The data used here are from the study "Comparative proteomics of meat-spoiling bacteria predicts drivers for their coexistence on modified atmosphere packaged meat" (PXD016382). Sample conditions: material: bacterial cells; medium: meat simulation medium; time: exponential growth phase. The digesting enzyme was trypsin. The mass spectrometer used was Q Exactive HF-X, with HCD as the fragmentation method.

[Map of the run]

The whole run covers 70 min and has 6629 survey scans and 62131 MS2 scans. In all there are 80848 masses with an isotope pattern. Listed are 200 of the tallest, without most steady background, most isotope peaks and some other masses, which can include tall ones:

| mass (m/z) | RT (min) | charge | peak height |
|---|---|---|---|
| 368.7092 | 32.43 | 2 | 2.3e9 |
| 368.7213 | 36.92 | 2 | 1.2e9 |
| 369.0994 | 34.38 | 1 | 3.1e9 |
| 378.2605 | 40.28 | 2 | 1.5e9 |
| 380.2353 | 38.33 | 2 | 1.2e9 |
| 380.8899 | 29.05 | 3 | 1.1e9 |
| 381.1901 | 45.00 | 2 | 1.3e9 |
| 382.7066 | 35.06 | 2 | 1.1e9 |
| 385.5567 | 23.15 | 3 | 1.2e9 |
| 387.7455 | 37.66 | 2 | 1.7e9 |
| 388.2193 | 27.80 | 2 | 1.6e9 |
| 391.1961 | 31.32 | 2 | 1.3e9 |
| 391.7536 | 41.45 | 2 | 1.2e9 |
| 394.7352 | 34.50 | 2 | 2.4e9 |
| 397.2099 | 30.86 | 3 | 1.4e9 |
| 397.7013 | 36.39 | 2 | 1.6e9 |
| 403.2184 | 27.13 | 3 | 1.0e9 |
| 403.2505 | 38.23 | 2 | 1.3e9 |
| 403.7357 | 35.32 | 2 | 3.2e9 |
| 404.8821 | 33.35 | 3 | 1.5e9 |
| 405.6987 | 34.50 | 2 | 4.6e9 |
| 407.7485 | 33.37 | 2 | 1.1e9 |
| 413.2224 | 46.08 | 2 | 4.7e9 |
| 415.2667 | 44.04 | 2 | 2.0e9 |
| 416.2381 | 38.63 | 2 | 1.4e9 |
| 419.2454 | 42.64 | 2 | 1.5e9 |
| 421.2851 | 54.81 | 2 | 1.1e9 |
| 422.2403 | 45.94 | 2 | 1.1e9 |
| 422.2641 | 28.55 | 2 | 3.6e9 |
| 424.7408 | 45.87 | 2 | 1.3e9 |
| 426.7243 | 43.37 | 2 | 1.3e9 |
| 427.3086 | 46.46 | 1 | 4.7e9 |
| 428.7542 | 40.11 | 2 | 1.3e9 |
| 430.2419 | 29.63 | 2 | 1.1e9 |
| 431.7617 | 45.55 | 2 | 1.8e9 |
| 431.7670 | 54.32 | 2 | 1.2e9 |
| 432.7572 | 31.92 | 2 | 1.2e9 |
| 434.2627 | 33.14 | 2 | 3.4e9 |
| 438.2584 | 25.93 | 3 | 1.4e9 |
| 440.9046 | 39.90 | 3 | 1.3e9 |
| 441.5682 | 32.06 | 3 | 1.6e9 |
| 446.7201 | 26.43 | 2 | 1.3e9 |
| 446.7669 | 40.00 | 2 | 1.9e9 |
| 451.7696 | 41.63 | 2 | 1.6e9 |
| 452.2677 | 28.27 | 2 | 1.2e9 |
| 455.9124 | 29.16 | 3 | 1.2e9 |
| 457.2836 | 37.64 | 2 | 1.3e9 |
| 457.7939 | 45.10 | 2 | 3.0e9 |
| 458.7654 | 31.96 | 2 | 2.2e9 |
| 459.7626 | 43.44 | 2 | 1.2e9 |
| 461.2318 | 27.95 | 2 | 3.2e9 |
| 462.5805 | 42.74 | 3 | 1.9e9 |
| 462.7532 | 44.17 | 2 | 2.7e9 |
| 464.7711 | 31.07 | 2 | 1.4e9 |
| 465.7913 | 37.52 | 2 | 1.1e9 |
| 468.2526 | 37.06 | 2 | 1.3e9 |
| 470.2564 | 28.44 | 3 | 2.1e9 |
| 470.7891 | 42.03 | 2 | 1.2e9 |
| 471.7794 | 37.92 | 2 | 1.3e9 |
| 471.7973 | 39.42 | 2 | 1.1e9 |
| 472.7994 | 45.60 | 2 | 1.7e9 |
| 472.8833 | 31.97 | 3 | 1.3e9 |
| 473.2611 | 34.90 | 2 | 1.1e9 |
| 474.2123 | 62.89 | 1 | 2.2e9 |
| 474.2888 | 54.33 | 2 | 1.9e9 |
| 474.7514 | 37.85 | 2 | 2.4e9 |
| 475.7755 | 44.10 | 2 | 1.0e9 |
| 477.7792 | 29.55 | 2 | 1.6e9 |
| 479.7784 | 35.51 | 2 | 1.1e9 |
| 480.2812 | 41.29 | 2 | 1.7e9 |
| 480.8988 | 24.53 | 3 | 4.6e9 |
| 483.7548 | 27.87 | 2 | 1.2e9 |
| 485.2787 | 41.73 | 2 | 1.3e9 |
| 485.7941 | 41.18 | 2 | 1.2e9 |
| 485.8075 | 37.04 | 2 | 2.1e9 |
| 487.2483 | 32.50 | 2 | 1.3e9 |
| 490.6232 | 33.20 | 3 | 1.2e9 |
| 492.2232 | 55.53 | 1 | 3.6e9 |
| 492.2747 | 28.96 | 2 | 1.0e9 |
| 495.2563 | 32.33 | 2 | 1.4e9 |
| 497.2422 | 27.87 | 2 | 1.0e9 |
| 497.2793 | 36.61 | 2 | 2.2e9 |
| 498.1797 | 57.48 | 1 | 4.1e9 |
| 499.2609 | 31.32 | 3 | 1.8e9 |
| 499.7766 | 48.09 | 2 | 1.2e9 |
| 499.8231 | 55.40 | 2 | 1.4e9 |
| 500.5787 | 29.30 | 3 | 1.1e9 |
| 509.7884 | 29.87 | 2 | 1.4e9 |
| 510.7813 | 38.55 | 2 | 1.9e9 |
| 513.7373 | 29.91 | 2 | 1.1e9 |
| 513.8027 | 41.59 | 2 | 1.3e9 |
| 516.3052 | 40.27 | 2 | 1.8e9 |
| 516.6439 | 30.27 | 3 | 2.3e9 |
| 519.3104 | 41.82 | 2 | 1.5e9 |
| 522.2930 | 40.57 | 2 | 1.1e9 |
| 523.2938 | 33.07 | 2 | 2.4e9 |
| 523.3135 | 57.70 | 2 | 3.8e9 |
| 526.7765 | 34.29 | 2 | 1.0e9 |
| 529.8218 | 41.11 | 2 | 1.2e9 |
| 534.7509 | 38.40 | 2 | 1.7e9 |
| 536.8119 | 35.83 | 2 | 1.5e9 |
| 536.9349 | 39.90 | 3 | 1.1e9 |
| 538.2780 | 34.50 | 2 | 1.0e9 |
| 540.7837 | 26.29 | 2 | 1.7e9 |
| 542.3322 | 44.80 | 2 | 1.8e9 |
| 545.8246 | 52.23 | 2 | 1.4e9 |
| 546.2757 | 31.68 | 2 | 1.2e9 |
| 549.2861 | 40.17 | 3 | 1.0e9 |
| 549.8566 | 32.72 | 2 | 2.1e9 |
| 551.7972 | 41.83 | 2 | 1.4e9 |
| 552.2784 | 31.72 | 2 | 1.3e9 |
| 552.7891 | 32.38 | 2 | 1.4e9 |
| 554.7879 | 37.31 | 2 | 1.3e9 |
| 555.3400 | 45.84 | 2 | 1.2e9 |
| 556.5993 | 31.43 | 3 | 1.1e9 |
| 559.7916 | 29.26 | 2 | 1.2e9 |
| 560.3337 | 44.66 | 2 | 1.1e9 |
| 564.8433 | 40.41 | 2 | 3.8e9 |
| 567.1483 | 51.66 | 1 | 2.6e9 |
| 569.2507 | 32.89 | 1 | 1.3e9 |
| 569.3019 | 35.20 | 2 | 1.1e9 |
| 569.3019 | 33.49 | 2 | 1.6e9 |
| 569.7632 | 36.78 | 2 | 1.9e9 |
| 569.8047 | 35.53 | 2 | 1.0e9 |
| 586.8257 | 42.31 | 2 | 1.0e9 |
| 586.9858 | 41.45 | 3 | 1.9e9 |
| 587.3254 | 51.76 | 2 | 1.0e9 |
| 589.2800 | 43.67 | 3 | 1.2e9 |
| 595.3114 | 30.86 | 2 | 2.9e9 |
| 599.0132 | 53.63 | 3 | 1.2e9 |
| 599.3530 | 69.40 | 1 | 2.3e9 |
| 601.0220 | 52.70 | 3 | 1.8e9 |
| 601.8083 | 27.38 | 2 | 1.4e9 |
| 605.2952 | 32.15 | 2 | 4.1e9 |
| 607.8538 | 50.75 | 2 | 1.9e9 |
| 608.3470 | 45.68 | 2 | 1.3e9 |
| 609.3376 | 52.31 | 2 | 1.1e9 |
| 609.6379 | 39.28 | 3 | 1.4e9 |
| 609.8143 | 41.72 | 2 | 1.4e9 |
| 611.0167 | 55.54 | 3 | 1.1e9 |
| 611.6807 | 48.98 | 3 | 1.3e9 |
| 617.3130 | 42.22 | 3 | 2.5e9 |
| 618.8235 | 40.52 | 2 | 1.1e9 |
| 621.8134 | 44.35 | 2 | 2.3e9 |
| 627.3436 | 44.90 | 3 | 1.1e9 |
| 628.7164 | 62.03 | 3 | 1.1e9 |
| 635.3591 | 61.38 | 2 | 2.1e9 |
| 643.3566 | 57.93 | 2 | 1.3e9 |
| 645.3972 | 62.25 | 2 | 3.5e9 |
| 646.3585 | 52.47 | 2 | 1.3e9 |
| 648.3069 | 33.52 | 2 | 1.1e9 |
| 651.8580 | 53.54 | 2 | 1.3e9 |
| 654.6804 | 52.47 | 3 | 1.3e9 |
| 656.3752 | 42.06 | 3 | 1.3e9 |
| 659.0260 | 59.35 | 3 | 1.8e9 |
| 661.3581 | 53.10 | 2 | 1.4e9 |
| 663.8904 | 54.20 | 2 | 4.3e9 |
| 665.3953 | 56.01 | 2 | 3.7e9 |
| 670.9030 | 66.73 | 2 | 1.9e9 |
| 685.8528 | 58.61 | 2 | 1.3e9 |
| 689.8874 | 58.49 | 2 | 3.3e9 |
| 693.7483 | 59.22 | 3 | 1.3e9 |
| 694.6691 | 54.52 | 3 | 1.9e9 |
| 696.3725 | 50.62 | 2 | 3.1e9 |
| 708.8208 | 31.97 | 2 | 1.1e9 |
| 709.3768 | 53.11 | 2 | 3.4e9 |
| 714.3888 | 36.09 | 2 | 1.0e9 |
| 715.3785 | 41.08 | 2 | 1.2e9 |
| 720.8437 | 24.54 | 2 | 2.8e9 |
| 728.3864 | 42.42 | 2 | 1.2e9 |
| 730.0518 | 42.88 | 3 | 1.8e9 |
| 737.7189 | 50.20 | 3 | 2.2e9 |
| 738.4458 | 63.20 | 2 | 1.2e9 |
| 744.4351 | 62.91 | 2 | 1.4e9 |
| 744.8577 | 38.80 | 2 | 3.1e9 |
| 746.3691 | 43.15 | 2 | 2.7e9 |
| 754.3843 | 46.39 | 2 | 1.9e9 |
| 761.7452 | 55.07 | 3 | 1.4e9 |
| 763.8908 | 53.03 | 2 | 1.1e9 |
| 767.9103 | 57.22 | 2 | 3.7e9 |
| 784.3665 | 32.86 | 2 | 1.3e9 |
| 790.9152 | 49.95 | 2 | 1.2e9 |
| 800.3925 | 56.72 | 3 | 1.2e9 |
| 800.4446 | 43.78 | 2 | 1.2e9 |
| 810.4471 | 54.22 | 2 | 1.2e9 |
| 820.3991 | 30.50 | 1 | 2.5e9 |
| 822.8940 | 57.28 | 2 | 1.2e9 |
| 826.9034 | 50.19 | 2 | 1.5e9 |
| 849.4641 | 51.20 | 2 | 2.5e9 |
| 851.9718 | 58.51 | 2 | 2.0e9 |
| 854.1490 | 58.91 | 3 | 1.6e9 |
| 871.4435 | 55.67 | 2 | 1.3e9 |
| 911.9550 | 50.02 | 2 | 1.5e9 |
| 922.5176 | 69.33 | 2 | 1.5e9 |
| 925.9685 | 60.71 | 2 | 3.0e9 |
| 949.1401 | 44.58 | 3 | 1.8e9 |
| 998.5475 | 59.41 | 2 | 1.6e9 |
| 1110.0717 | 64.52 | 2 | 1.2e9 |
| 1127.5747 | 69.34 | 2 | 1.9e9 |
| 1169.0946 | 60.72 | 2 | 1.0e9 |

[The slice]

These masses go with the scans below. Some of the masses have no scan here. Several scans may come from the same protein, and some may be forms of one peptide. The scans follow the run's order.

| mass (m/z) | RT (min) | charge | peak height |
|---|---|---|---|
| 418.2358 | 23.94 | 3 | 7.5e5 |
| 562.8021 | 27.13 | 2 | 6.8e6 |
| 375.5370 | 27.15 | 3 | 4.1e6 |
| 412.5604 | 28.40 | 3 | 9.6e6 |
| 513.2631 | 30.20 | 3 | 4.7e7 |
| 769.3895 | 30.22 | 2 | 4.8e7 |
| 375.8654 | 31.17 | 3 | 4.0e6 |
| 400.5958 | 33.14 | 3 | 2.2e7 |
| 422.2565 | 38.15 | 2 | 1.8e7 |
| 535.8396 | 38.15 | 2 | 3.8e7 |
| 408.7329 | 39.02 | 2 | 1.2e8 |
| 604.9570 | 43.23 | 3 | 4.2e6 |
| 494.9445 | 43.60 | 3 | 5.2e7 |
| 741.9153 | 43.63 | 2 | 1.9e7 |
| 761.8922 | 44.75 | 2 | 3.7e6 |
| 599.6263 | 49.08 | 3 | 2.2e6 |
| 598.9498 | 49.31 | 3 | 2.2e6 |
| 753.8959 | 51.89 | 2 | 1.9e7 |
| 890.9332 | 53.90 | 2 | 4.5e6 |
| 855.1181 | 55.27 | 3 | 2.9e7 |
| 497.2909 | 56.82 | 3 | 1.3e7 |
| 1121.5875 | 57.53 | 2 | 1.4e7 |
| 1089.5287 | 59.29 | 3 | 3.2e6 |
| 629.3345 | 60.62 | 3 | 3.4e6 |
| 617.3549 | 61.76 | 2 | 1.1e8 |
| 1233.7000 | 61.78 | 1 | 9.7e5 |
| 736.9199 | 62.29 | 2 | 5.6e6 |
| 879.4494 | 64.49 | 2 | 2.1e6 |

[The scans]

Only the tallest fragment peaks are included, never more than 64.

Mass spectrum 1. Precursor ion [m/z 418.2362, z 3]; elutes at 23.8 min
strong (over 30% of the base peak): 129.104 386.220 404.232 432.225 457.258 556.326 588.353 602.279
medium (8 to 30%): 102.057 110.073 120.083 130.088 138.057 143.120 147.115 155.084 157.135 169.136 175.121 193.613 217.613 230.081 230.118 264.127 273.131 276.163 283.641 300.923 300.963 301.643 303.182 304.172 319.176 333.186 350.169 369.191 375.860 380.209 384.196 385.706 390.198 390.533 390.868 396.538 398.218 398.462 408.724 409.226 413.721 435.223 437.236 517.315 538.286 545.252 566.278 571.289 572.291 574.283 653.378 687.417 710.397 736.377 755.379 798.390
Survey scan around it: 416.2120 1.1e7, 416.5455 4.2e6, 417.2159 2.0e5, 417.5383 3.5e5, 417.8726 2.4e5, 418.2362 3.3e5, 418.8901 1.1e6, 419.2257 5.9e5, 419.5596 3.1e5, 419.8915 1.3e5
Annotation: 175.121 y1 +R; 333.186 y3 +TG; 404.232 y4 +A; 517.315 y5 +I; 588.353 y6 +A; 687.417 y7 +V; 437.236 b4; 566.278 b5 +E; 283.641 b5++; 736.377 b7 +VA; 386.220 y4-H2O; 193.613 y4-H2O++; 230.118 internal ATG; 102.057 imm E; 110.073 imm H
Interpretation: KNGHEVAIATGR (fairly confident)
Source protein: Cof-type HAD-IIB family hydrolase (RAK27_16610, A0AAW9K9L6)
Probable co-eluting peptide: RPGSM[Oxidation]GPVAPNR/3 at m/z 418.89, with 398.218 b4; 457.258 y4; 545.252 b5; 556.326 y5; 602.279 b6; 653.378 y6; 710.397 y7

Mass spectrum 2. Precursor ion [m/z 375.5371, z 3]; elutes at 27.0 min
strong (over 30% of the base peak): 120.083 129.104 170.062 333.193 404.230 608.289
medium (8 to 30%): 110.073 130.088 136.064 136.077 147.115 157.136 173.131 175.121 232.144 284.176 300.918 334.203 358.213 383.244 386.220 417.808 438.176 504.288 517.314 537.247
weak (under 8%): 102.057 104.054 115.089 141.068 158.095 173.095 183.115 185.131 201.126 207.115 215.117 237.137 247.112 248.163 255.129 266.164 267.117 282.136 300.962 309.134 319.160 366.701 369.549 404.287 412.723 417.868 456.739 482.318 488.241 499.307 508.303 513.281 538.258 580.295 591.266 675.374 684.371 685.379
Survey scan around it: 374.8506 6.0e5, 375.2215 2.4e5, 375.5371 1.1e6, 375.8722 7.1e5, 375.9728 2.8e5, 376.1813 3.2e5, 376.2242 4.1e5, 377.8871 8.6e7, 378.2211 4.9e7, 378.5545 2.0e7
Relative to scan 1, this peptide measures about 128.10 Da lighter. Shared peaks include scan 1's y1, y3, y4 and y5. Moved by the same mass: scan 1's b4 to 309.134 (b3 here), b5 to 438.176 (b4 here), b7 to 608.289 (b6 here).
Annotation: 175.121 y1 +R; 232.144 y2 +G; 333.193 y3 +T; 404.230 y4 +A; 517.314 y5 +I; 309.134 b3 +NGH; 438.176 b4 +E; 537.247 b5 +V; 608.289 b6 +A; 158.095 y1-NH3; 215.117 y2-NH3; 386.220 y4-H2O; 499.307 y5-H2O; 591.266 b6-NH3; 580.295 a6; 102.057 imm E; 110.073 imm H
Interpretation: NGHEVAIATGR (confident)
Source protein: Cof-type HAD-IIB family hydrolase (RAK27_16610, A0AAW9K9L6)

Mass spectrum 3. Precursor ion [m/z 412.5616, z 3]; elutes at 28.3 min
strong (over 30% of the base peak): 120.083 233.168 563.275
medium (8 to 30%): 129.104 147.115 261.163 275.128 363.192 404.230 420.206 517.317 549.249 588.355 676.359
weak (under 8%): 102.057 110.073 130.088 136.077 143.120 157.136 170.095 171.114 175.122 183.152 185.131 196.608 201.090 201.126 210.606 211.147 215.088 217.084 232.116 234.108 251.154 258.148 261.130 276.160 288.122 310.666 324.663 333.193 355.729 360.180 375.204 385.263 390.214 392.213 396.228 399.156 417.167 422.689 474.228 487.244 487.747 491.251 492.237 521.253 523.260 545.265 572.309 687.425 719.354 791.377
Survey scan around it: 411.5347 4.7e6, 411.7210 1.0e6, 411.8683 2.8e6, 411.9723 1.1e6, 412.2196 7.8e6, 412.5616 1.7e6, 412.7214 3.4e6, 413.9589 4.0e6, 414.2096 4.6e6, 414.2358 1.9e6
Relative to scan 1, this peptide measures about 17.02 Da lighter. Recurring here: scan 1's y1, y3, y4, y5, y6 and y7. Moved by the same mass, divided by the ion's charge: that scan's b4 to 420.206, b5 to 549.249, b5++ to 275.128, b7 to 719.354.
Annotation: 175.122 y1 +R; 333.193 y3 +TG; 404.230 y4 +A; 517.317 y5 +I; 588.355 y6 +A; 687.425 y7 +V; 420.206 b4; 210.606 b4++; 549.249 b5 +E; 275.128 b5++; 324.663 b6++ +V; 719.354 b7 +A; 360.180 b7++; 521.253 a5; 102.057 imm E; 110.073 imm H
Interpretation: KN[Ammonia-loss]GHEVAIATGR (leaning)
Source protein: Cof-type HAD-IIB family hydrolase (RAK27_16610, A0AAW9K9L6), if the peptide is right

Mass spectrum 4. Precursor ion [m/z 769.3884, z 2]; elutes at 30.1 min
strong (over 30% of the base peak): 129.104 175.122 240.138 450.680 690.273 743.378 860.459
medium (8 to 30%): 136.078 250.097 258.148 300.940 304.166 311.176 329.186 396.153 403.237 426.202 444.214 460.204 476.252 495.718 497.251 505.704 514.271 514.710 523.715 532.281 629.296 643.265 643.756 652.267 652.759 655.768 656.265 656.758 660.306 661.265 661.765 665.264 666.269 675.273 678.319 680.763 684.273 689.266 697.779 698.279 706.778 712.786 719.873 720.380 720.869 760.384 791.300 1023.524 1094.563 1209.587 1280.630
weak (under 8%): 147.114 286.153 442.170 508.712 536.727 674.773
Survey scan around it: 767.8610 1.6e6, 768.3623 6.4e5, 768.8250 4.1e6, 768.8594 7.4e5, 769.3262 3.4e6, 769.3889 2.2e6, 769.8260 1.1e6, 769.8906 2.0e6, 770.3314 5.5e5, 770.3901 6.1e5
Annotation: 147.114 y1 +K; 476.252 y5; 860.459 y9; 1023.524 y10 +Y; 1094.563 y11 +A; 1209.587 y12 +D; 1280.630 y13 +A; 258.148 b2 +EK; 329.186 b3 +A; 444.214 b4 +D; 678.319 b6 +AY; 129.104 y1-H2O; 240.138 b2-H2O; 311.176 b3-H2O; 426.202 b4-H2O; 660.306 b6-H2O; 760.384 precursor-H2O++; 136.078 imm Y
Interpretation: EKADAYPSSLSGGQK (confident)
Source protein: Amino acid ABC transporter ATP-binding protein (RAK27_02835, A0AAW9JVS6)

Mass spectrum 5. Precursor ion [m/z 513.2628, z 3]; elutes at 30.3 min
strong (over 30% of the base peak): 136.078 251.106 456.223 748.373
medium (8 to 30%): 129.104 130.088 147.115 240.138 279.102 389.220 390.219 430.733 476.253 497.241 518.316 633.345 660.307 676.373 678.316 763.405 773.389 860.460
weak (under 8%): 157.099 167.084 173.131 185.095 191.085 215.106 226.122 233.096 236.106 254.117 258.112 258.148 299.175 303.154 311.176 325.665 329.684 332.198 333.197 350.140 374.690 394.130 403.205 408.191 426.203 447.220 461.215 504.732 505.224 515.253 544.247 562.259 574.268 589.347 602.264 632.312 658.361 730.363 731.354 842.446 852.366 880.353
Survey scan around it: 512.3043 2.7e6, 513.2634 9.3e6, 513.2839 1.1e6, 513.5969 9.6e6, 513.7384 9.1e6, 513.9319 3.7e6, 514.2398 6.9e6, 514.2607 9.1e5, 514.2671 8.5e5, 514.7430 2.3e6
Same neutral mass as scan 4, in a different charge state and at about the same time. The peaks in common include that scan's b2, b6, y1, y5 and y9.
Annotation: 147.115 y1 +K; 332.198 y3 +GQ; 389.220 y4 +G; 476.253 y5 +S; 676.373 y7 +SL; 763.405 y8 +S; 860.460 y9 +P; 430.733 y9++; 258.148 b2 +EK; 515.253 b5 +ADA; 678.316 b6 +Y; 129.104 y1-H2O; 130.088 y1-NH3; 658.361 y7-H2O; 329.684 y7-H2O++; 842.446 y9-H2O; 240.138 b2-H2O; 311.176 b3-H2O; 426.203 b4-H2O; 497.241 b5-H2O; 660.307 b6-H2O; 258.112 internal ADA; 350.140 internal DAY; 136.078 imm Y
Interpretation: EKADAYPSSLSGGQK (confident)
Source protein: Amino acid ABC transporter ATP-binding protein (RAK27_02835, A0AAW9JVS6)
Probable co-eluting peptide: DYDDKGWK/2 at m/z 513.74, with 279.102 b2; 333.197 y2; 390.219 y3; 394.130 b3; 518.316 y4; 633.345 y5; 748.373 y6

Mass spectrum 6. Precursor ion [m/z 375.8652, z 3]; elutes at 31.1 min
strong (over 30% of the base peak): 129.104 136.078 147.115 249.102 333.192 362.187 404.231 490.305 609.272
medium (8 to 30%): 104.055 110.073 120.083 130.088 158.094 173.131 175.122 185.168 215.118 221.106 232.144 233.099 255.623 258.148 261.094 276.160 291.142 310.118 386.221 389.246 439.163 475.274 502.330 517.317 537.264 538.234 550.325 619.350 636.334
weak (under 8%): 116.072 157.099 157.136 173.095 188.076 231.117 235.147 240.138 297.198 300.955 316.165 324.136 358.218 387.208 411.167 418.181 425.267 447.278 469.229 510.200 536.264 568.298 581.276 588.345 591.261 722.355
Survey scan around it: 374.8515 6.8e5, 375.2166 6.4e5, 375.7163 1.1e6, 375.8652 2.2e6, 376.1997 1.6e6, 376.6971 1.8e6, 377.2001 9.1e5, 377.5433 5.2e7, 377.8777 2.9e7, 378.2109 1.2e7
Compared with scan 2, the neutral mass is about 0.98 Da heavier. The peaks in common include scan 2's y1, y2, y3, y4 and y5. Shifted by that mass: scan 2's b3 to 310.118, b4 to 439.163, b5 to 538.234, b6 to 609.272.
Annotation: 175.122 y1 +R; 232.144 y2 +G; 333.192 y3 +T; 404.231 y4 +A; 517.317 y5 +I; 310.118 b3 +N[Deamidated]GH; 439.163 b4 +E; 538.234 b5 +V; 609.272 b6 +A; 722.355 b7 +I; 158.094 y1-NH3; 215.118 y2-NH3; 316.165 y3-NH3; 386.221 y4-H2O; 387.208 y4-NH3; 591.261 b6-H2O; 411.167 a4; 581.276 a6; 173.095 internal AT; 324.136 internal GHE; 110.073 imm H
Interpretation: N[Deamidated]GHEVAIATGR (confident)
Source protein: Cof-type HAD-IIB family hydrolase (RAK27_16610, A0AAW9K9L6)

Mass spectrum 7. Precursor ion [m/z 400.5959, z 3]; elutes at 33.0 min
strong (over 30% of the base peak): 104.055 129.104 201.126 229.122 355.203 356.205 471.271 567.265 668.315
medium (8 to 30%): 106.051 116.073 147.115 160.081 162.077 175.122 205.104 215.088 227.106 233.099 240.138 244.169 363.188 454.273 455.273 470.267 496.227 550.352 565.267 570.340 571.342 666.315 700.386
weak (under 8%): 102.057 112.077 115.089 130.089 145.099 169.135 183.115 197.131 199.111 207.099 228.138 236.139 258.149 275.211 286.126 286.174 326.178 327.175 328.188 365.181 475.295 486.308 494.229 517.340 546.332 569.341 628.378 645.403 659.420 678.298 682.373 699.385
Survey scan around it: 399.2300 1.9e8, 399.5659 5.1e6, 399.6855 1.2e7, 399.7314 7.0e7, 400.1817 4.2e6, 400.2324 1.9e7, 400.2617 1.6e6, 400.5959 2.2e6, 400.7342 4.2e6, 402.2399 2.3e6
Annotation: 147.115 y1 +K; 275.211 y2 +K; 517.340 y4 +EL; 645.403 y5 +Q; 486.308 y8++ +LNV; 550.352 y9++ +K; 129.104 y1-H2O; 130.089 y1-NH3; 628.378 y5-NH3; 454.273 b8-NH3++; 102.057 imm E
Interpretation: VKLNVQELKK picked at isotope +1 (leaning)
Source protein: Amino acid ABC transporter ATP-binding protein (RAK27_02835, A0AAW9JVS6), if the peptide is right

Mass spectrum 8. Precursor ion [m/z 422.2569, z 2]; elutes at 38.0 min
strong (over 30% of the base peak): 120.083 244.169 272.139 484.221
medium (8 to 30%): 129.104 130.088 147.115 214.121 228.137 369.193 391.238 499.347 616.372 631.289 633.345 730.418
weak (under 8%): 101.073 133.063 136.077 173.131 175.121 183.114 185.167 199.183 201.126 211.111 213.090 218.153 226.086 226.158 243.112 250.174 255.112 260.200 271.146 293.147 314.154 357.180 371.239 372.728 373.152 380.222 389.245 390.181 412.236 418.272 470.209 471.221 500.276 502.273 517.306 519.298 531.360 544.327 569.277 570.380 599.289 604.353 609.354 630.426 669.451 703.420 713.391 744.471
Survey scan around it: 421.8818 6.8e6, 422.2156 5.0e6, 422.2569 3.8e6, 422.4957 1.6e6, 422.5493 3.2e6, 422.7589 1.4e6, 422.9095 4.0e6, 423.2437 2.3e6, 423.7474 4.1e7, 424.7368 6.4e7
Annotation: 147.115 y1 +K; 260.200 y2 +L; 389.245 y3 +E; 517.306 y4 +Q; 616.372 y5 +V; 730.418 y6 +N; 228.137 b2 +LN; 129.104 y1-H2O; 130.088 y1-NH3; 500.276 y4-NH3; 713.391 y6-NH3; 211.111 b2-NH3; 101.073 imm Q
Interpretation: LNVQELK (confident)
Source protein: Amino acid ABC transporter ATP-binding protein (RAK27_02835, A0AAW9JVS6)
Probable co-eluting peptide: VNVITVAK/2 at m/z 422.28, with 214.121 b2; 218.153 y2; 418.272 y4; 531.360 y5; 630.426 y6; 744.471 y7

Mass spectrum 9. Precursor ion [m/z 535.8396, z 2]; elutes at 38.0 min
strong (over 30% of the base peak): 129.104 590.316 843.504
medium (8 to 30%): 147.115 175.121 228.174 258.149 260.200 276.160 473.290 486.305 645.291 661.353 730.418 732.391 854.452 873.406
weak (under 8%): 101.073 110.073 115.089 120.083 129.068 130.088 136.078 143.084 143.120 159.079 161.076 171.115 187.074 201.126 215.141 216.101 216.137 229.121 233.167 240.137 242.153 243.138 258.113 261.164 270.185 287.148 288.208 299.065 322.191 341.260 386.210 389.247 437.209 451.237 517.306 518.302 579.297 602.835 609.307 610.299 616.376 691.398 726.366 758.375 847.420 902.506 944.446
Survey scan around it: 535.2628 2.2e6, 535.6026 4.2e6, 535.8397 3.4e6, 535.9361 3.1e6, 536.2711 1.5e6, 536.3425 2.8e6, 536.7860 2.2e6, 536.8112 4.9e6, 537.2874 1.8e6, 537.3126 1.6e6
Against scan 8, the neutral mass is about 227.17 Da heavier. The peaks in common include scan 8's y1, y2, y3, y4, y5 and y6.
Annotation: 147.115 y1 +K; 260.200 y2 +L; 389.247 y3 +E; 517.306 y4 +Q; 616.376 y5 +V; 730.418 y6 +N; 843.504 y7 +L; 486.305 y8++ +K; 228.174 b2 +VK; 341.260 b3 +L; 129.104 y1-H2O; 130.088 y1-NH3; 101.073 imm Q
Interpretation: VKLNVQELK (confident)
Source protein: Amino acid ABC transporter ATP-binding protein (RAK27_02835, A0AAW9JVS6)

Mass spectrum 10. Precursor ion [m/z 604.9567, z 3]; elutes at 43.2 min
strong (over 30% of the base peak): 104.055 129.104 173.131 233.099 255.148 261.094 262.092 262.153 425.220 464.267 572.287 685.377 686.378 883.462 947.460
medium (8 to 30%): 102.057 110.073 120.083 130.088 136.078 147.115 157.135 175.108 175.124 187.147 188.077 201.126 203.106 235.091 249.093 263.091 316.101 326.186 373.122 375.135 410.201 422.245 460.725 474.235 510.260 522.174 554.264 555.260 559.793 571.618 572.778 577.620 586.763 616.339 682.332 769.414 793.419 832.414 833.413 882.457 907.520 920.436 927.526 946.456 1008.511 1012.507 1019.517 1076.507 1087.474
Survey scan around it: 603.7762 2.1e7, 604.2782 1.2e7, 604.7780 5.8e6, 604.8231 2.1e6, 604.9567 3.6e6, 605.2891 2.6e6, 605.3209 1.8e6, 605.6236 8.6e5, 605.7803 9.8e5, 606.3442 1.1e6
Annotation: 147.115 y1 +K; 422.245 y4 +GFA; 682.332 y6 +EM; 410.201 y7++ +H; 920.436 y8 +T; 460.725 y8++; 1019.517 y9 +V; 510.260 y9++; 559.793 y10++ +V; 616.339 y11++ +I; 129.104 y1-H2O; 130.088 y1-NH3; 201.126 y2-NH3; 316.101 b3-H2O; 102.057 a1; 104.055 imm M; 110.073 imm H; 120.083 imm F
Interpretation: EGM[Oxidation]TM[Oxidation]IVVTHEMGFAK (confident)
Source protein: Amino acid ABC transporter ATP-binding protein (RAK27_02835, A0AAW9JVS6)
Probable co-eluting peptide: MENM[Oxidation]LFYSR/2 at m/z 603.78, with 261.094 b2; 262.153 y2; 425.220 y3; 522.174 b4; 572.287 y4; 685.377 y5; 832.414 y6; 946.456 y7

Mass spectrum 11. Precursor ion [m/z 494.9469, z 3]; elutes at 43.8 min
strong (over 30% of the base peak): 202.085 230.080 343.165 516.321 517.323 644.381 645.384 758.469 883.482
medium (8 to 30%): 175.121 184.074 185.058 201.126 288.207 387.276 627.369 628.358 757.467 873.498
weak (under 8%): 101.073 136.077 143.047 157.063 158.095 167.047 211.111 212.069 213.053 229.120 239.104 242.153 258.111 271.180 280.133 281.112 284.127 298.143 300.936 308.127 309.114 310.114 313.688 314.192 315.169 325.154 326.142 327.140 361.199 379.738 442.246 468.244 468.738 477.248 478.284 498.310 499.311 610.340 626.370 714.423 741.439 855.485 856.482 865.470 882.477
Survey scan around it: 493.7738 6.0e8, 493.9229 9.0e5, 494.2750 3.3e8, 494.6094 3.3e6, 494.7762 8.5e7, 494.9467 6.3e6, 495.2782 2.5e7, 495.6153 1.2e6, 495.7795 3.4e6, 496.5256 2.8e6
Annotation: 175.121 y1 +R; 288.207 y2 +L; 714.423 y6; 478.284 b4; 477.248 b8++; 158.095 y1-NH3; 271.180 y2-NH3; 361.199 b3-H2O; 468.244 b8-H2O++; 468.738 b8-NH3++; 101.073 imm Q; 136.077 imm Y
Interpretation: HQLVYQSPELLR (leaning)
Source protein: Cof-type HAD-IIB family hydrolase (RAK27_16610, A0AAW9K9L6), if the peptide is right
Probable co-eluting peptide: NDLQEVLR/2 at m/z 493.77, with 230.080 b2; 343.165 b3; 387.276 y3; 516.321 y4; 644.381 y5; 757.467 y6

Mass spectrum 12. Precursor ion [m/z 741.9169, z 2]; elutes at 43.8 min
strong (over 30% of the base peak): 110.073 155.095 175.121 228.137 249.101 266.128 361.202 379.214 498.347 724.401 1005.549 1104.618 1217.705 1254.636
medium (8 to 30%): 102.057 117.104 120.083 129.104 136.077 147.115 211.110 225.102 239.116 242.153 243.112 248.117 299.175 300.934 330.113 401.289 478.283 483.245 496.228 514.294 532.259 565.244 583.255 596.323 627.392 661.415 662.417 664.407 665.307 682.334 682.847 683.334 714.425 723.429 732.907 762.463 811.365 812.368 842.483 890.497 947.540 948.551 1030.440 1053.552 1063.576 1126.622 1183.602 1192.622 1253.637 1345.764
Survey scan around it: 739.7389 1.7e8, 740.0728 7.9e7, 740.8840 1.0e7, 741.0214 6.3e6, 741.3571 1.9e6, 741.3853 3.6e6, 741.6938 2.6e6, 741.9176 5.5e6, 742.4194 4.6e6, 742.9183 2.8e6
Annotation: 175.121 y1 +R; 401.289 y3 +LL; 627.392 y5 +PE; 714.425 y6 +S; 842.483 y7 +Q; 1005.549 y8 +Y; 1104.618 y9 +V; 1217.705 y10 +L; 1345.764 y11 +Q; 266.128 b2 +HQ; 379.214 b3 +L; 478.283 b4 +V; 248.117 b2-H2O; 249.101 b2-NH3; 361.202 b3-H2O; 732.907 precursor-H2O++; 242.153 internal QL; 102.057 imm E; 110.073 imm H; 136.077 imm Y
Interpretation: HQLVYQSPELLR (confident)
Source protein: Cof-type HAD-IIB family hydrolase (RAK27_16610, A0AAW9K9L6)

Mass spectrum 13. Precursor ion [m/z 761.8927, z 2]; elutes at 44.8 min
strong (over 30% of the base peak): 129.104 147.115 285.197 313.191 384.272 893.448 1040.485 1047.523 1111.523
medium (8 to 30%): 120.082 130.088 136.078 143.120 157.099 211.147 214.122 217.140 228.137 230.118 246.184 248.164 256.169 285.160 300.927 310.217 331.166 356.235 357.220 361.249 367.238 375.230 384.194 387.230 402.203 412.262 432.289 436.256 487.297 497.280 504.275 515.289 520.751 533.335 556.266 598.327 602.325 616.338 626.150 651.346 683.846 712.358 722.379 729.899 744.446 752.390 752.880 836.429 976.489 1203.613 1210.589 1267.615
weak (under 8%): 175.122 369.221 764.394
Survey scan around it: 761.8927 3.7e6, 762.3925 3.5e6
Annotation: 147.115 y1 +K; 246.184 y2 +V; 375.230 y3 +E; 504.275 y4 +E; 651.346 y5 +F; 722.379 y6 +A; 836.429 y7 +N; 893.448 y8 +G; 1040.485 y9 +M[Oxidation]; 520.751 y9++; 1111.523 y10 +A; 556.266 y10++; 1210.589 y11 +V; 1267.615 y12 +G; 683.846 y13++ +V; 712.358 y14++ +G; 157.099 b2 +VG; 256.169 b3 +V; 313.191 b4 +G; 412.262 b5 +V; 130.088 y1-NH3; 357.220 y3-H2O; 976.489 y9-CH4SO; 1047.523 y10-CH4SO; 1203.613 y12-CH4SO; 129.104 a2; 285.197 a4; 752.880 precursor-H2O++; 214.122 internal GVG; 228.137 internal GVA; 120.082 imm F
Interpretation: VGVGVAM[Oxidation]GNAFEEVK (confident)
Source protein: Cof-type HAD-IIB family hydrolase (RAK27_16610, A0AAW9K9L6)

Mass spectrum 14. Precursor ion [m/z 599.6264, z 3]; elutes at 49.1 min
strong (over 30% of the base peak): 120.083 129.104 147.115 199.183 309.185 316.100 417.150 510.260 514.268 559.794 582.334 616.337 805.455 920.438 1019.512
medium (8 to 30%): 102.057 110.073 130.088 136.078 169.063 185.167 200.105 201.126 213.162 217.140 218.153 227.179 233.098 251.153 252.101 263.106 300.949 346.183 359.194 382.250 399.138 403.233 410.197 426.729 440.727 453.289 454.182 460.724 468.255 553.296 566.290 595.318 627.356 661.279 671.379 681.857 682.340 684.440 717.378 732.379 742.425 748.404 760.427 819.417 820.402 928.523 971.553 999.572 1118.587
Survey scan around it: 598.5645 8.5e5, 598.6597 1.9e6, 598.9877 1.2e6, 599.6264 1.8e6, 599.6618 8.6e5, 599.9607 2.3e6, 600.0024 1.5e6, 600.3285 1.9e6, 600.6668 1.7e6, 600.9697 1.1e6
Compared with scan 10, this peptide measures about 15.99 Da lighter. Shared peaks include that scan's y6, y7++, y8, y8++, y9, y9++, y10++ and y11++.
Annotation: 147.115 y1 +K; 218.153 y2 +A; 682.340 y6; 410.197 y7++ +H; 920.438 y8 +T; 460.724 y8++; 1019.512 y9 +V; 510.260 y9++; 1118.587 y10 +V; 559.794 y10++; 616.337 y11++ +I; 681.857 y12++ +M; 732.379 y13++ +T; 129.104 y1-H2O; 130.088 y1-NH3; 201.126 y2-NH3; 169.063 b2-H2O; 316.100 b3-H2O; 417.150 b4-H2O; 661.279 b6-H2O; 102.057 a1; 185.167 internal IV-CO; 213.162 internal IV; 233.098 internal TM; 346.183 internal TMI; 110.073 imm H; 120.083 imm F
Interpretation: EGM[Oxidation]TMIVVTHEMGFAK (confident)
Source protein: Amino acid ABC transporter ATP-binding protein (RAK27_02835, A0AAW9JVS6)

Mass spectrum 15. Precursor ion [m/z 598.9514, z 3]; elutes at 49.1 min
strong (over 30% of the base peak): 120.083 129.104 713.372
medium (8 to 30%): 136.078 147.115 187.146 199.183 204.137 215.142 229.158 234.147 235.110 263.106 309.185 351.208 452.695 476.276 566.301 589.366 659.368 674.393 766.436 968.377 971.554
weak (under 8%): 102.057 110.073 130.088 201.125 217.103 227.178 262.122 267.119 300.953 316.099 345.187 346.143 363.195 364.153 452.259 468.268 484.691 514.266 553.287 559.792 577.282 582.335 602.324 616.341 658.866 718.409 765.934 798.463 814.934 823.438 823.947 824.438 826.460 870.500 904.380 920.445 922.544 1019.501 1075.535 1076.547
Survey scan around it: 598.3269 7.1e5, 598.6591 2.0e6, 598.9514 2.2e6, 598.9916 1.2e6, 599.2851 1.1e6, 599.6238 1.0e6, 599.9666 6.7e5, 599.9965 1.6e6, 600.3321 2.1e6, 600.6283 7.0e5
Annotation: 147.115 y1 +K; 204.137 y2 +G; 351.208 y3 +F; 452.259 y4 +T; 566.301 y5 +N; 713.372 y6 +F; 826.460 y7 +I; 968.377 b8; 484.691 b8++; 129.104 y1-H2O; 130.088 y1-NH3; 904.380 b8-CH4SO; 267.119 a2; 577.282 precursor-CH4SO+++; 102.057 imm E; 120.083 imm F
Interpretation: M[Oxidation]FEKEDGDIFNTFGK picked at isotope +1 (fairly confident)
Source protein: Pitrilysin family protein (RAK27_06500, A0AAW9K7N5)
Probable co-eluting peptide: FDTILKDNGAEIIESK/3 at m/z 598.32, with 234.147 y2; 263.106 b2; 363.195 y3; 364.153 b3; 476.276 y4; 589.366 y5; 718.409 y6; 1075.535 y10

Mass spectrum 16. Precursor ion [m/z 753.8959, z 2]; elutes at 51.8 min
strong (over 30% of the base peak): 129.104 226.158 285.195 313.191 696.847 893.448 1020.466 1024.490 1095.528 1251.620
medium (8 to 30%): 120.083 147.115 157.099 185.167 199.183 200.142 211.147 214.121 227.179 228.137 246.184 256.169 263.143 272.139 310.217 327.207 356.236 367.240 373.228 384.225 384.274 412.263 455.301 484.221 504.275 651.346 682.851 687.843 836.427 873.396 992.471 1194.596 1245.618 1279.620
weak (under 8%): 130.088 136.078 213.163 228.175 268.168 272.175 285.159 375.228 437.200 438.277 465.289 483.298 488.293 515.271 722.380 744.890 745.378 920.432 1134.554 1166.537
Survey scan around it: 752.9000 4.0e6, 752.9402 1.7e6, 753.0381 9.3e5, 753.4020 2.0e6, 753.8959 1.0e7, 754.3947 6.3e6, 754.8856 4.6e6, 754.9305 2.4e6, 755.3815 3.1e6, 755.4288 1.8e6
Relative to scan 13, the neutral mass is about 15.99 Da lighter. The peaks in common include scan 13's y1, y2, y3, y4, y5, y6, y7 and y8. Shifted by that mass: scan 13's y9 to 1024.490, y10 to 1095.528, y11 to 1194.596, y12 to 1251.620.
Annotation: 147.115 y1 +K; 246.184 y2 +V; 375.228 y3 +E; 504.275 y4 +E; 651.346 y5 +F; 722.380 y6 +A; 836.427 y7 +N; 893.448 y8 +G; 1024.490 y9 +M; 1095.528 y10 +A; 1194.596 y11 +V; 1251.620 y12 +G; 157.099 b2 +VG; 256.169 b3 +V; 313.191 b4 +G; 412.263 b5 +V; 483.298 b6 +A; 130.088 y1-NH3; 465.289 b6-H2O; 129.104 a2; 228.175 a3; 285.195 a4; 455.301 a6; 744.890 precursor-H2O++; 745.378 precursor-NH3++; 214.121 internal GVG; 228.137 internal GVA; 327.207 internal VGVA; 120.083 imm F
Interpretation: VGVGVAMGNAFEEVK (confident)
Source protein: Cof-type HAD-IIB family hydrolase (RAK27_16610, A0AAW9K9L6)

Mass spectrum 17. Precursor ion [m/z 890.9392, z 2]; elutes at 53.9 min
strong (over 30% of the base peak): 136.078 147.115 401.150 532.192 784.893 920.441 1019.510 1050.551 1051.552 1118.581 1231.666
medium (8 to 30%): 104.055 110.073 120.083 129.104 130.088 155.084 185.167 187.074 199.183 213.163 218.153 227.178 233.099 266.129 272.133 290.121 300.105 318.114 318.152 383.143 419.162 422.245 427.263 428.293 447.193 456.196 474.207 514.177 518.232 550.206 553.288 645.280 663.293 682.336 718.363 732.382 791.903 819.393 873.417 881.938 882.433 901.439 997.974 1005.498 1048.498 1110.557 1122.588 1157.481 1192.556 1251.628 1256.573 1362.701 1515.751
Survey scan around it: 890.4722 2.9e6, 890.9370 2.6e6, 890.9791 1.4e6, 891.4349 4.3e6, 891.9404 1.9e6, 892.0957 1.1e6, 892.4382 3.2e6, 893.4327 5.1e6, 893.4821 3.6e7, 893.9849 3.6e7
Compared with scan 14, this peptide measures about 15.99 Da lighter. Recurring here: that scan's y1, y2, y6, y8, y9, y10 and y13++.
Annotation: 147.115 y1 +K; 218.153 y2 +A; 422.245 y4 +GF; 553.288 y5 +M; 682.336 y6 +E; 819.393 y7 +H; 920.441 y8 +T; 1019.510 y9 +V; 1118.581 y10 +V; 1231.666 y11 +I; 1362.701 y12 +M; 732.382 y13++ +T; 187.074 b2 +EG; 318.114 b3 +M; 419.162 b4 +T; 550.206 b5 +M; 663.293 b6 +I; 129.104 y1-H2O; 130.088 y1-NH3; 300.105 b3-H2O; 401.150 b4-H2O; 532.192 b5-H2O; 645.280 b6-H2O; 290.121 a3; 881.938 precursor-H2O++; 185.167 internal IV-CO; 213.163 internal IV; 233.099 internal MT; 104.055 imm M; 110.073 imm H; 120.083 imm F; 882.433 precursor-H2O++ M+1
Interpretation: EGMTMIVVTHEMGFAK (confident)
Source protein: Amino acid ABC transporter ATP-binding protein (RAK27_02835, A0AAW9JVS6)

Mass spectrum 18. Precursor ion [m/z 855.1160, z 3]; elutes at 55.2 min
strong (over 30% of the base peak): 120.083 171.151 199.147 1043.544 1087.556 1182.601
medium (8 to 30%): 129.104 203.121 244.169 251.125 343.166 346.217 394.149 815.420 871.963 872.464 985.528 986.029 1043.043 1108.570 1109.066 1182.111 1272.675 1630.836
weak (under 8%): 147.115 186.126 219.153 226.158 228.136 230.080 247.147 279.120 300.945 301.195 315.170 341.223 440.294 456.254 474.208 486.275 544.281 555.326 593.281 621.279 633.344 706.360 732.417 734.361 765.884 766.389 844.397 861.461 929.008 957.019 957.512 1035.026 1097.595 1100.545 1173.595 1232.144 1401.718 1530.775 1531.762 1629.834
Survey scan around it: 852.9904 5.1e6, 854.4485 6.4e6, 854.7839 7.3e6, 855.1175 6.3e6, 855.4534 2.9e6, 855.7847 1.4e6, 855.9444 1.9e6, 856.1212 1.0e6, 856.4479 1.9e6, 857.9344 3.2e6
Annotation: 147.115 y1 +K; 244.169 y2 +P; 486.275 y4 +NQ; 633.344 y5 +F; 732.417 y6 +V; 861.461 y7 +E; 1087.556 y9 +PE; 544.281 y9++; 1272.675 y11 +GK; 1401.718 y12 +E; 1530.775 y13 +E; 765.884 y13++; 1629.834 y14 +V; 815.420 y14++; 871.963 y15++ +I; 957.019 y17++ +GL; 985.528 y18++ +G; 1043.043 y19++ +D; 1108.570 y20++ +M; 199.147 b2 +VV; 346.217 b3 +F; 129.104 y1-H2O; 226.158 y2-H2O; 1173.595 y21-NH3++; 171.151 a2; 186.126 internal GK; 219.153 internal VF-CO; 228.136 internal GGL; 230.080 internal DGG; 247.147 internal VF; 251.125 internal FM-CO; 279.120 internal FM; 315.170 internal EGK; 341.223 internal GGLI; 343.166 internal DGGL; 394.149 internal FMD; 120.083 imm F; 766.389 y13++ M+1; 872.464 y15++ M+1; 957.512 y17++ M+1; 986.029 y18++ M+1; 1043.544 y19++ M+1; 1109.066 y20++ M+1; 1630.836 y14 M+1
Interpretation: VVFMDGGLIVEEGKPEEVFNQPK picked at isotope +2 (confident)
Source protein: Amino acid ABC transporter ATP-binding protein (RAK27_02835, A0AAW9JVS6)

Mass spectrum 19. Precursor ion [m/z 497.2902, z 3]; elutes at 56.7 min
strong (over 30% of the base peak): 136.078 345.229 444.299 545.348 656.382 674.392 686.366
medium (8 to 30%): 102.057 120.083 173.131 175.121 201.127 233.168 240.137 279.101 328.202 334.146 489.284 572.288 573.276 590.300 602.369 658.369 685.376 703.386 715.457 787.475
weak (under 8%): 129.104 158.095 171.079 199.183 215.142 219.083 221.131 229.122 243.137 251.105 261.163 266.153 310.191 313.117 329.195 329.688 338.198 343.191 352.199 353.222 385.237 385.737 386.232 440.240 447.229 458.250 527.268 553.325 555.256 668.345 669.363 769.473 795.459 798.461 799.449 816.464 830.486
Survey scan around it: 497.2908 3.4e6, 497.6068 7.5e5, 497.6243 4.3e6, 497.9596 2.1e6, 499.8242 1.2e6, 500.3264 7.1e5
Annotation: 175.121 y1 +R; 345.229 y3 +GL; 444.299 y4 +V; 545.348 y5 +T; 674.392 y6 +E; 787.475 y7 +L; 328.202 b3 +QKA; 590.300 b5 +FD; 703.386 b6 +L; 352.199 b6++; 816.464 b7 +L; 658.369 b12++; 158.095 y1-NH3; 656.382 y6-H2O; 769.473 y7-H2O; 385.237 y7-H2O++; 240.137 b2-NH3; 310.191 b3-H2O; 458.250 b4-NH3; 572.288 b5-H2O; 573.276 b5-NH3; 685.376 b6-H2O; 686.366 b6-NH3; 343.191 b6-H2O++; 798.461 b7-H2O; 799.449 b7-NH3; 173.131 internal TV-CO; 201.127 internal TV; 215.142 internal LE-CO; 229.122 internal DL; 243.137 internal LE; 334.146 internal AFD; 447.229 internal AFDL; 102.057 imm E; 120.083 imm F
Interpretation: QKAFDLLETVGLR (confident)
Source protein: Amino acid ABC transporter ATP-binding protein (RAK27_02835, A0AAW9JVS6)

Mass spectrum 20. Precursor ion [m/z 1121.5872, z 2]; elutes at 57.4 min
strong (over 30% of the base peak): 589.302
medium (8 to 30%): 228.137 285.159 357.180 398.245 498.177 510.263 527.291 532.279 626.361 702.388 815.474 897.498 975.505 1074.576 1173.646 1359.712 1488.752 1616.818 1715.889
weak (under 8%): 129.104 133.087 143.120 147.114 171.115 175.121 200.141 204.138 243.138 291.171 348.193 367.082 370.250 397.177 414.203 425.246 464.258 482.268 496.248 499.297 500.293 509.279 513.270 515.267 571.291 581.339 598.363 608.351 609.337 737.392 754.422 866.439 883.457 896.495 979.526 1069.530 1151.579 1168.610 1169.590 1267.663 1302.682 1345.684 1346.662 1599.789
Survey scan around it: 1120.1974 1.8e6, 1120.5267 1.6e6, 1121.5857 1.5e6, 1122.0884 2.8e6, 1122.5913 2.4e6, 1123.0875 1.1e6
Annotation: 147.114 y1 +K; 204.138 y2 +G; 291.171 y3 +S; 348.193 y4 +G; 532.279 y6 +PS; 589.302 y7 +G; 702.388 y8 +I; 815.474 y9 +L; 975.505 y10 +C[Carbamidomethyl]; 1074.576 y11 +V; 1173.646 y12 +V; 1302.682 y13 +E; 1359.712 y14 +G; 1488.752 y15 +E; 1616.818 y16 +Q; 1715.889 y17 +V; 171.115 b2 +GL; 285.159 b3 +N; 398.245 b4 +L; 527.291 b5 +E; 626.361 b6 +V; 754.422 b7 +Q; 883.457 b8 +E; 1069.530 b10 +GE; 1168.610 b11 +V; 1267.663 b12 +V; 129.104 y1-H2O; 571.291 y7-H2O; 1599.789 y16-NH3; 509.279 b5-H2O; 510.263 b5-NH3; 608.351 b6-H2O; 609.337 b6-NH3; 737.392 b7-NH3; 866.439 b8-NH3; 1151.579 b11-NH3; 143.120 a2; 370.250 a4; 499.297 a5; 598.363 a6; 200.141 internal LN-CO; 228.137 internal LN; 243.138 internal LE; 357.180 internal NLE; 414.203 internal VQEG
Interpretation: GLNLEVQEGEVVC[Carbamidomethyl]LIGPSGSGK (confident)
Source protein: Amino acid ABC transporter ATP-binding protein (RAK27_02835, A0AAW9JVS6)

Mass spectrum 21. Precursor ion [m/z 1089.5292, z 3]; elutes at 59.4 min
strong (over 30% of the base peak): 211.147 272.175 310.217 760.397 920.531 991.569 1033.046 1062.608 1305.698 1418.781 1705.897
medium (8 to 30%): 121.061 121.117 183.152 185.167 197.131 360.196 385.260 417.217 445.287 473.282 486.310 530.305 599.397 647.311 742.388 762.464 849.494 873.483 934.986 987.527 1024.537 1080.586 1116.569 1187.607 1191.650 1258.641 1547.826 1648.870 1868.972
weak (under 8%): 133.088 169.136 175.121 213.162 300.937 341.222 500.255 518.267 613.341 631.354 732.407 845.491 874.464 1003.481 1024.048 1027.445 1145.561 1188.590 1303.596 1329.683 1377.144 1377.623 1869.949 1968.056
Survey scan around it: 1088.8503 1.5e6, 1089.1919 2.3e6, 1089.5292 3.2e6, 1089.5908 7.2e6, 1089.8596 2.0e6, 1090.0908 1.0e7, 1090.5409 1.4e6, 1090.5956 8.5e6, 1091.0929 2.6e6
Annotation: 1027.445 b8
Interpretation: C[Carbamidomethyl]MNHLEEIN[Deamidated]GGTIIIDGYDLTDTSLDINK picked at isotope +1 (doubtful); or FPSFYGIDMQTTKELMGANNTVEEMREK (doubtful); or C[Carbamidomethyl]MNHLEEINGGTIIIDGYDLTDTSLDIN[Deamidated]K picked at isotope +1 (doubtful)
Source protein: Amino acid ABC transporter ATP-binding protein (RAK27_02835, A0AAW9JVS6), if the peptide is right

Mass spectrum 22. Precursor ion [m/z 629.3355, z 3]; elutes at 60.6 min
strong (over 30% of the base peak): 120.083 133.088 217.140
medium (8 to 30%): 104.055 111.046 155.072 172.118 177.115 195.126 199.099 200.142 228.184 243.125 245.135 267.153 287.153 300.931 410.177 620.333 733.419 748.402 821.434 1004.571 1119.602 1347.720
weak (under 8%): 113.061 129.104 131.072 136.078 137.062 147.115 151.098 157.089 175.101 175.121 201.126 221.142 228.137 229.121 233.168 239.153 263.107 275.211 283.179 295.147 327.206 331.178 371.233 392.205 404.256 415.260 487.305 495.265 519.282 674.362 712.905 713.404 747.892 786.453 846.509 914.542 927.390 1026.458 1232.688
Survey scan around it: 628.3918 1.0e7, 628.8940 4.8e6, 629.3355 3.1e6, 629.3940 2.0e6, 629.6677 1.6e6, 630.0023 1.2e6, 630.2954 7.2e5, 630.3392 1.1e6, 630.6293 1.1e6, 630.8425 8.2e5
Annotation: 147.115 y1 +K; 275.211 y2 +K; 404.256 y3 +E; 519.282 y4 +D; 620.333 y5 +T; 733.419 y6 +L; 846.509 y7 +L; 1004.571 y9 +GT; 1119.602 y10 +D; 1232.688 y11 +I; 1347.720 y12 +D; 674.362 y12++; 747.892 y13++ +F; 821.434 y14++ +F; 245.135 b2 +MI; 392.205 b3 +F; 129.104 y1-H2O; 217.140 a2; 410.177 internal FFD; 104.055 imm M; 120.083 imm F
Interpretation: MIFFDIDGTLLTDEKK (confident)
Source protein: Cof-type HAD-IIB family hydrolase (RAK27_16610, A0AAW9K9L6)

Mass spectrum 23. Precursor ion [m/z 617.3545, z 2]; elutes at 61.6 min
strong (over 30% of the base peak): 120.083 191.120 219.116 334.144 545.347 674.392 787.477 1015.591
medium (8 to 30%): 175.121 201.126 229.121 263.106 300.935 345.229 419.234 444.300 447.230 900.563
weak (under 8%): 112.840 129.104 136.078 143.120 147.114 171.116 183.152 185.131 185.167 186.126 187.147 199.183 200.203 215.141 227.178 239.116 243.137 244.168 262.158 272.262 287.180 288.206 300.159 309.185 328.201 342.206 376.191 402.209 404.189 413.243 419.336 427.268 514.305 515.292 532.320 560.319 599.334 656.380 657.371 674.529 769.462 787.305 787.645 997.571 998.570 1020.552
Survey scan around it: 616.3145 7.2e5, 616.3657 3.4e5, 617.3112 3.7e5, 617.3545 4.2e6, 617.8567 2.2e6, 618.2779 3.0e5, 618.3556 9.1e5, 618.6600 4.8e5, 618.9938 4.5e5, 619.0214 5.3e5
Compared with scan 19, the neutral mass is about 256.15 Da lighter. The peaks in common include that scan's y1, y3, y4, y5, y6 and y7. Shifted by that mass: scan 19's b5 to 334.144 (b3 here), b6 to 447.230 (b4 here), b7 to 560.319 (b5 here).
Annotation: 175.121 y1 +R; 288.206 y2 +L; 345.229 y3 +G; 444.300 y4 +V; 545.347 y5 +T; 674.392 y6 +E; 787.477 y7 +L; 900.563 y8 +L; 1015.591 y9 +D; 219.116 b2 +AF; 334.144 b3 +D; 447.230 b4 +L; 560.319 b5 +L; 328.201 y3-NH3; 427.268 y4-NH3; 656.380 y6-H2O; 657.371 y6-NH3; 769.462 y7-H2O; 997.571 y9-H2O; 998.570 y9-NH3; 191.120 a2; 419.234 a4; 532.320 a5; 143.120 internal GL-CO; 171.116 internal GL; 199.183 internal LL-CO; 201.126 internal TV; 215.141 internal LE-CO; 227.178 internal LL; 229.121 internal DL; 243.137 internal LE; 263.106 internal FD; 342.206 internal DLL; 376.191 internal FDL; 120.083 imm F
Interpretation: AFDLLETVGLR (confident)
Source protein: Amino acid ABC transporter ATP-binding protein (RAK27_02835, A0AAW9JVS6)

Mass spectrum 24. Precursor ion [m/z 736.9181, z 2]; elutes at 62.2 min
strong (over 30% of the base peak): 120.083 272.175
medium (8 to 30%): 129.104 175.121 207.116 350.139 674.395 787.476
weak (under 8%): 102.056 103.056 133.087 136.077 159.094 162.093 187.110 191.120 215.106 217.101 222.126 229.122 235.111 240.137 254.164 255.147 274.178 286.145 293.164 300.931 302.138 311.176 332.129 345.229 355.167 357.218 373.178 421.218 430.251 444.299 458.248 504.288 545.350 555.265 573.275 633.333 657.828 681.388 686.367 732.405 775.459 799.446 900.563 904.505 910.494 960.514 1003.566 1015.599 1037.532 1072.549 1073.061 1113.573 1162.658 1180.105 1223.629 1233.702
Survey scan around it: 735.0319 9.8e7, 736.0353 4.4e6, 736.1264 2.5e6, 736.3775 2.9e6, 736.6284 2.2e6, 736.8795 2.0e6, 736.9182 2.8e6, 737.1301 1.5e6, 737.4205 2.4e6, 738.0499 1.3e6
Against scan 19, this peptide measures about 17.03 Da lighter. Shared peaks include that scan's y1, y3, y4, y5, y6 and y7. Shifted by that mass: scan 19's b3 to 311.176, b5 to 573.275, b6 to 686.367, b7 to 799.446.
Annotation: 175.121 y1 +R; 345.229 y3 +GL; 444.299 y4 +V; 545.350 y5 +T; 674.395 y6 +E; 787.476 y7 +L; 900.563 y8 +L; 1015.599 y9 +D; 1162.658 y10 +F; 1233.702 y11 +A; 240.137 b2 +[Gln->pyro-Glu]-QK; 311.176 b3 +A; 458.248 b4 +F; 573.275 b5 +D; 686.367 b6 +L; 799.446 b7 +L; 222.126 b2-H2O; 293.164 b3-H2O; 555.265 b5-H2O; 430.251 a4; 102.056 imm E; 120.083 imm F
Interpretation: [Gln->pyro-Glu]-QKAFDLLETVGLR (confident)
Source protein: Amino acid ABC transporter ATP-binding protein (RAK27_02835, A0AAW9JVS6)

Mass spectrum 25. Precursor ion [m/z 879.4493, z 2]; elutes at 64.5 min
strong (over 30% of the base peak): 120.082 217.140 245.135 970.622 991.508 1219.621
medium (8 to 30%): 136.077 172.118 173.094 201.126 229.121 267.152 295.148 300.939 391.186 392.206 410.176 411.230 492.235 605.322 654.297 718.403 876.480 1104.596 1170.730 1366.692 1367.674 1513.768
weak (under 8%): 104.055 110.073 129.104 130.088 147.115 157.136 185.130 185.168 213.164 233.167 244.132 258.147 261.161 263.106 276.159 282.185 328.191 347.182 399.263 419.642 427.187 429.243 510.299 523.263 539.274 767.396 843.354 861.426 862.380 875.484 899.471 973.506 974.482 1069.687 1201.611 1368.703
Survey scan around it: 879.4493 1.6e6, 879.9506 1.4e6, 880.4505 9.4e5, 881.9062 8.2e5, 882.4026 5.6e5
Against scan 22, the neutral mass is about 128.10 Da lighter. Shared peaks include scan 22's b2, b3 and y1. Shifted by that mass: that scan's y3 to 276.159 (y2 here), y4 to 391.186 (y3 here), y5 to 492.235 (y4 here), y6 to 605.322 (y5 here), y7 to 718.403 (y6 here).
Annotation: 147.115 y1 +K; 276.159 y2 +E; 391.186 y3 +D; 492.235 y4 +T; 605.322 y5 +L; 718.403 y6 +L; 876.480 y8 +GT; 991.508 y9 +D; 1104.596 y10 +I; 1219.621 y11 +D; 1366.692 y12 +F; 1513.768 y13 +F; 245.135 b2 +MI; 392.206 b3 +F; 539.274 b4 +F; 654.297 b5 +D; 767.396 b6 +I; 129.104 y1-H2O; 130.088 y1-NH3; 258.147 y2-H2O; 973.506 y9-H2O; 974.482 y9-NH3; 1201.611 y11-H2O; 217.140 a2; 201.126 internal DI-CO; 229.121 internal DI; 233.167 internal IF-CO; 261.161 internal IF; 263.106 internal FD; 267.152 internal FF-CO; 295.148 internal FF; 410.176 internal FFD; 523.263 internal IFFD; 104.055 imm M; 120.082 imm F
Interpretation: MIFFDIDGTLLTDEK (confident)
Source protein: Cof-type HAD-IIB family hydrolase (RAK27_16610, A0AAW9K9L6)

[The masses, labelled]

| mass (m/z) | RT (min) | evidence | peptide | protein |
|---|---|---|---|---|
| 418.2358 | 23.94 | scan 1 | KNGHEVAIATGR | Cof-type HAD-IIB family hydrolase (A0AAW9K9L6) |
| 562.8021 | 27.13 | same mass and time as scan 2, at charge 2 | NGHEVAIATGR | Cof-type HAD-IIB family hydrolase (A0AAW9K9L6) |
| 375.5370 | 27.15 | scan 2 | NGHEVAIATGR | Cof-type HAD-IIB family hydrolase (A0AAW9K9L6) |
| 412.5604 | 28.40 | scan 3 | KN[Ammonia-loss]GHEVAIATGR (uncertain) | Cof-type HAD-IIB family hydrolase (A0AAW9K9L6), if the peptide is right |
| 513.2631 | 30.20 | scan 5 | EKADAYPSSLSGGQK | Amino acid ABC transporter ATP-binding protein (A0AAW9JVS6) |
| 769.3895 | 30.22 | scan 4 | EKADAYPSSLSGGQK | Amino acid ABC transporter ATP-binding protein (A0AAW9JVS6) |
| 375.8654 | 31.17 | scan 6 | N[Deamidated]GHEVAIATGR | Cof-type HAD-IIB family hydrolase (A0AAW9K9L6) |
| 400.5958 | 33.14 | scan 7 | VKLNVQELKK picked at isotope +1 (uncertain) | Amino acid ABC transporter ATP-binding protein (A0AAW9JVS6), if the peptide is right |
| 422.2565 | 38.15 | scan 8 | LNVQELK | Amino acid ABC transporter ATP-binding protein (A0AAW9JVS6) |
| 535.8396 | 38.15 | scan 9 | VKLNVQELK | Amino acid ABC transporter ATP-binding protein (A0AAW9JVS6) |
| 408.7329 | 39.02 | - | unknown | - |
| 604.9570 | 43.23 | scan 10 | EGM[Oxidation]TM[Oxidation]IVVTHEMGFAK | Amino acid ABC transporter ATP-binding protein (A0AAW9JVS6) |
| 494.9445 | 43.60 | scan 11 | HQLVYQSPELLR (uncertain) | Cof-type HAD-IIB family hydrolase (A0AAW9K9L6), if the peptide is right |
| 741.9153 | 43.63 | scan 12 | HQLVYQSPELLR | Cof-type HAD-IIB family hydrolase (A0AAW9K9L6) |
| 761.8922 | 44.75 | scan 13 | VGVGVAM[Oxidation]GNAFEEVK | Cof-type HAD-IIB family hydrolase (A0AAW9K9L6) |
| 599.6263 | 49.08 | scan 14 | EGM[Oxidation]TMIVVTHEMGFAK | Amino acid ABC transporter ATP-binding protein (A0AAW9JVS6) |
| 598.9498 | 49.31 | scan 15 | M[Oxidation]FEKEDGDIFNTFGK picked at isotope +1 | Pitrilysin family protein (A0AAW9K7N5) |
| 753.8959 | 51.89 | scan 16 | VGVGVAMGNAFEEVK | Cof-type HAD-IIB family hydrolase (A0AAW9K9L6) |
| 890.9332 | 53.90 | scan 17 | EGMTMIVVTHEMGFAK | Amino acid ABC transporter ATP-binding protein (A0AAW9JVS6) |
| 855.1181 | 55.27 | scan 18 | VVFMDGGLIVEEGKPEEVFNQPK picked at isotope +2 | Amino acid ABC transporter ATP-binding protein (A0AAW9JVS6) |
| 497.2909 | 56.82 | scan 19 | QKAFDLLETVGLR | Amino acid ABC transporter ATP-binding protein (A0AAW9JVS6) |
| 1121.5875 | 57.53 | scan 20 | GLNLEVQEGEVVC[Carbamidomethyl]LIGPSGSGK | Amino acid ABC transporter ATP-binding protein (A0AAW9JVS6) |
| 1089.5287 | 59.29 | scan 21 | C[Carbamidomethyl]MNHLEEIN[Deamidated]GGTIIIDGYDLTDTSLDINK picked at isotope +1 (only a guess) | Amino acid ABC transporter ATP-binding protein (A0AAW9JVS6), if the peptide is right |
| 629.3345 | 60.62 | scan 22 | MIFFDIDGTLLTDEKK | Cof-type HAD-IIB family hydrolase (A0AAW9K9L6) |
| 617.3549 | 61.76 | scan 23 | AFDLLETVGLR | Amino acid ABC transporter ATP-binding protein (A0AAW9JVS6) |
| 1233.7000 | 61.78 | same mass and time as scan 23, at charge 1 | AFDLLETVGLR | Amino acid ABC transporter ATP-binding protein (A0AAW9JVS6) |
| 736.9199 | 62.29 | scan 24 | [Gln->pyro-Glu]-QKAFDLLETVGLR | Amino acid ABC transporter ATP-binding protein (A0AAW9JVS6) |
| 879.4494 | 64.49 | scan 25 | MIFFDIDGTLLTDEK | Cof-type HAD-IIB family hydrolase (A0AAW9K9L6) |

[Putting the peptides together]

- Scans 1, 2, 6, 12, 13, 16, 22 and 25: 6 peptides of Cof-type HAD-IIB family hydrolase (RAK27_16610, A0AAW9K9L6). These scans cover residues 5-20, 34-45, 99-110 and 220-234 of its 259 residues. Scans 3 and 11 may belong here too.
- Scans 4, 5, 8, 9, 10, 14, 17, 18, 19, 20, 23 and 24: 8 peptides of Amino acid ABC transporter ATP-binding protein (RAK27_02835, A0AAW9JVS6). These scans cover residues 2-10, 21-42, 117-144, 187-202 and 208-230 of its 243 residues. Scans 7 and 21 may belong here too.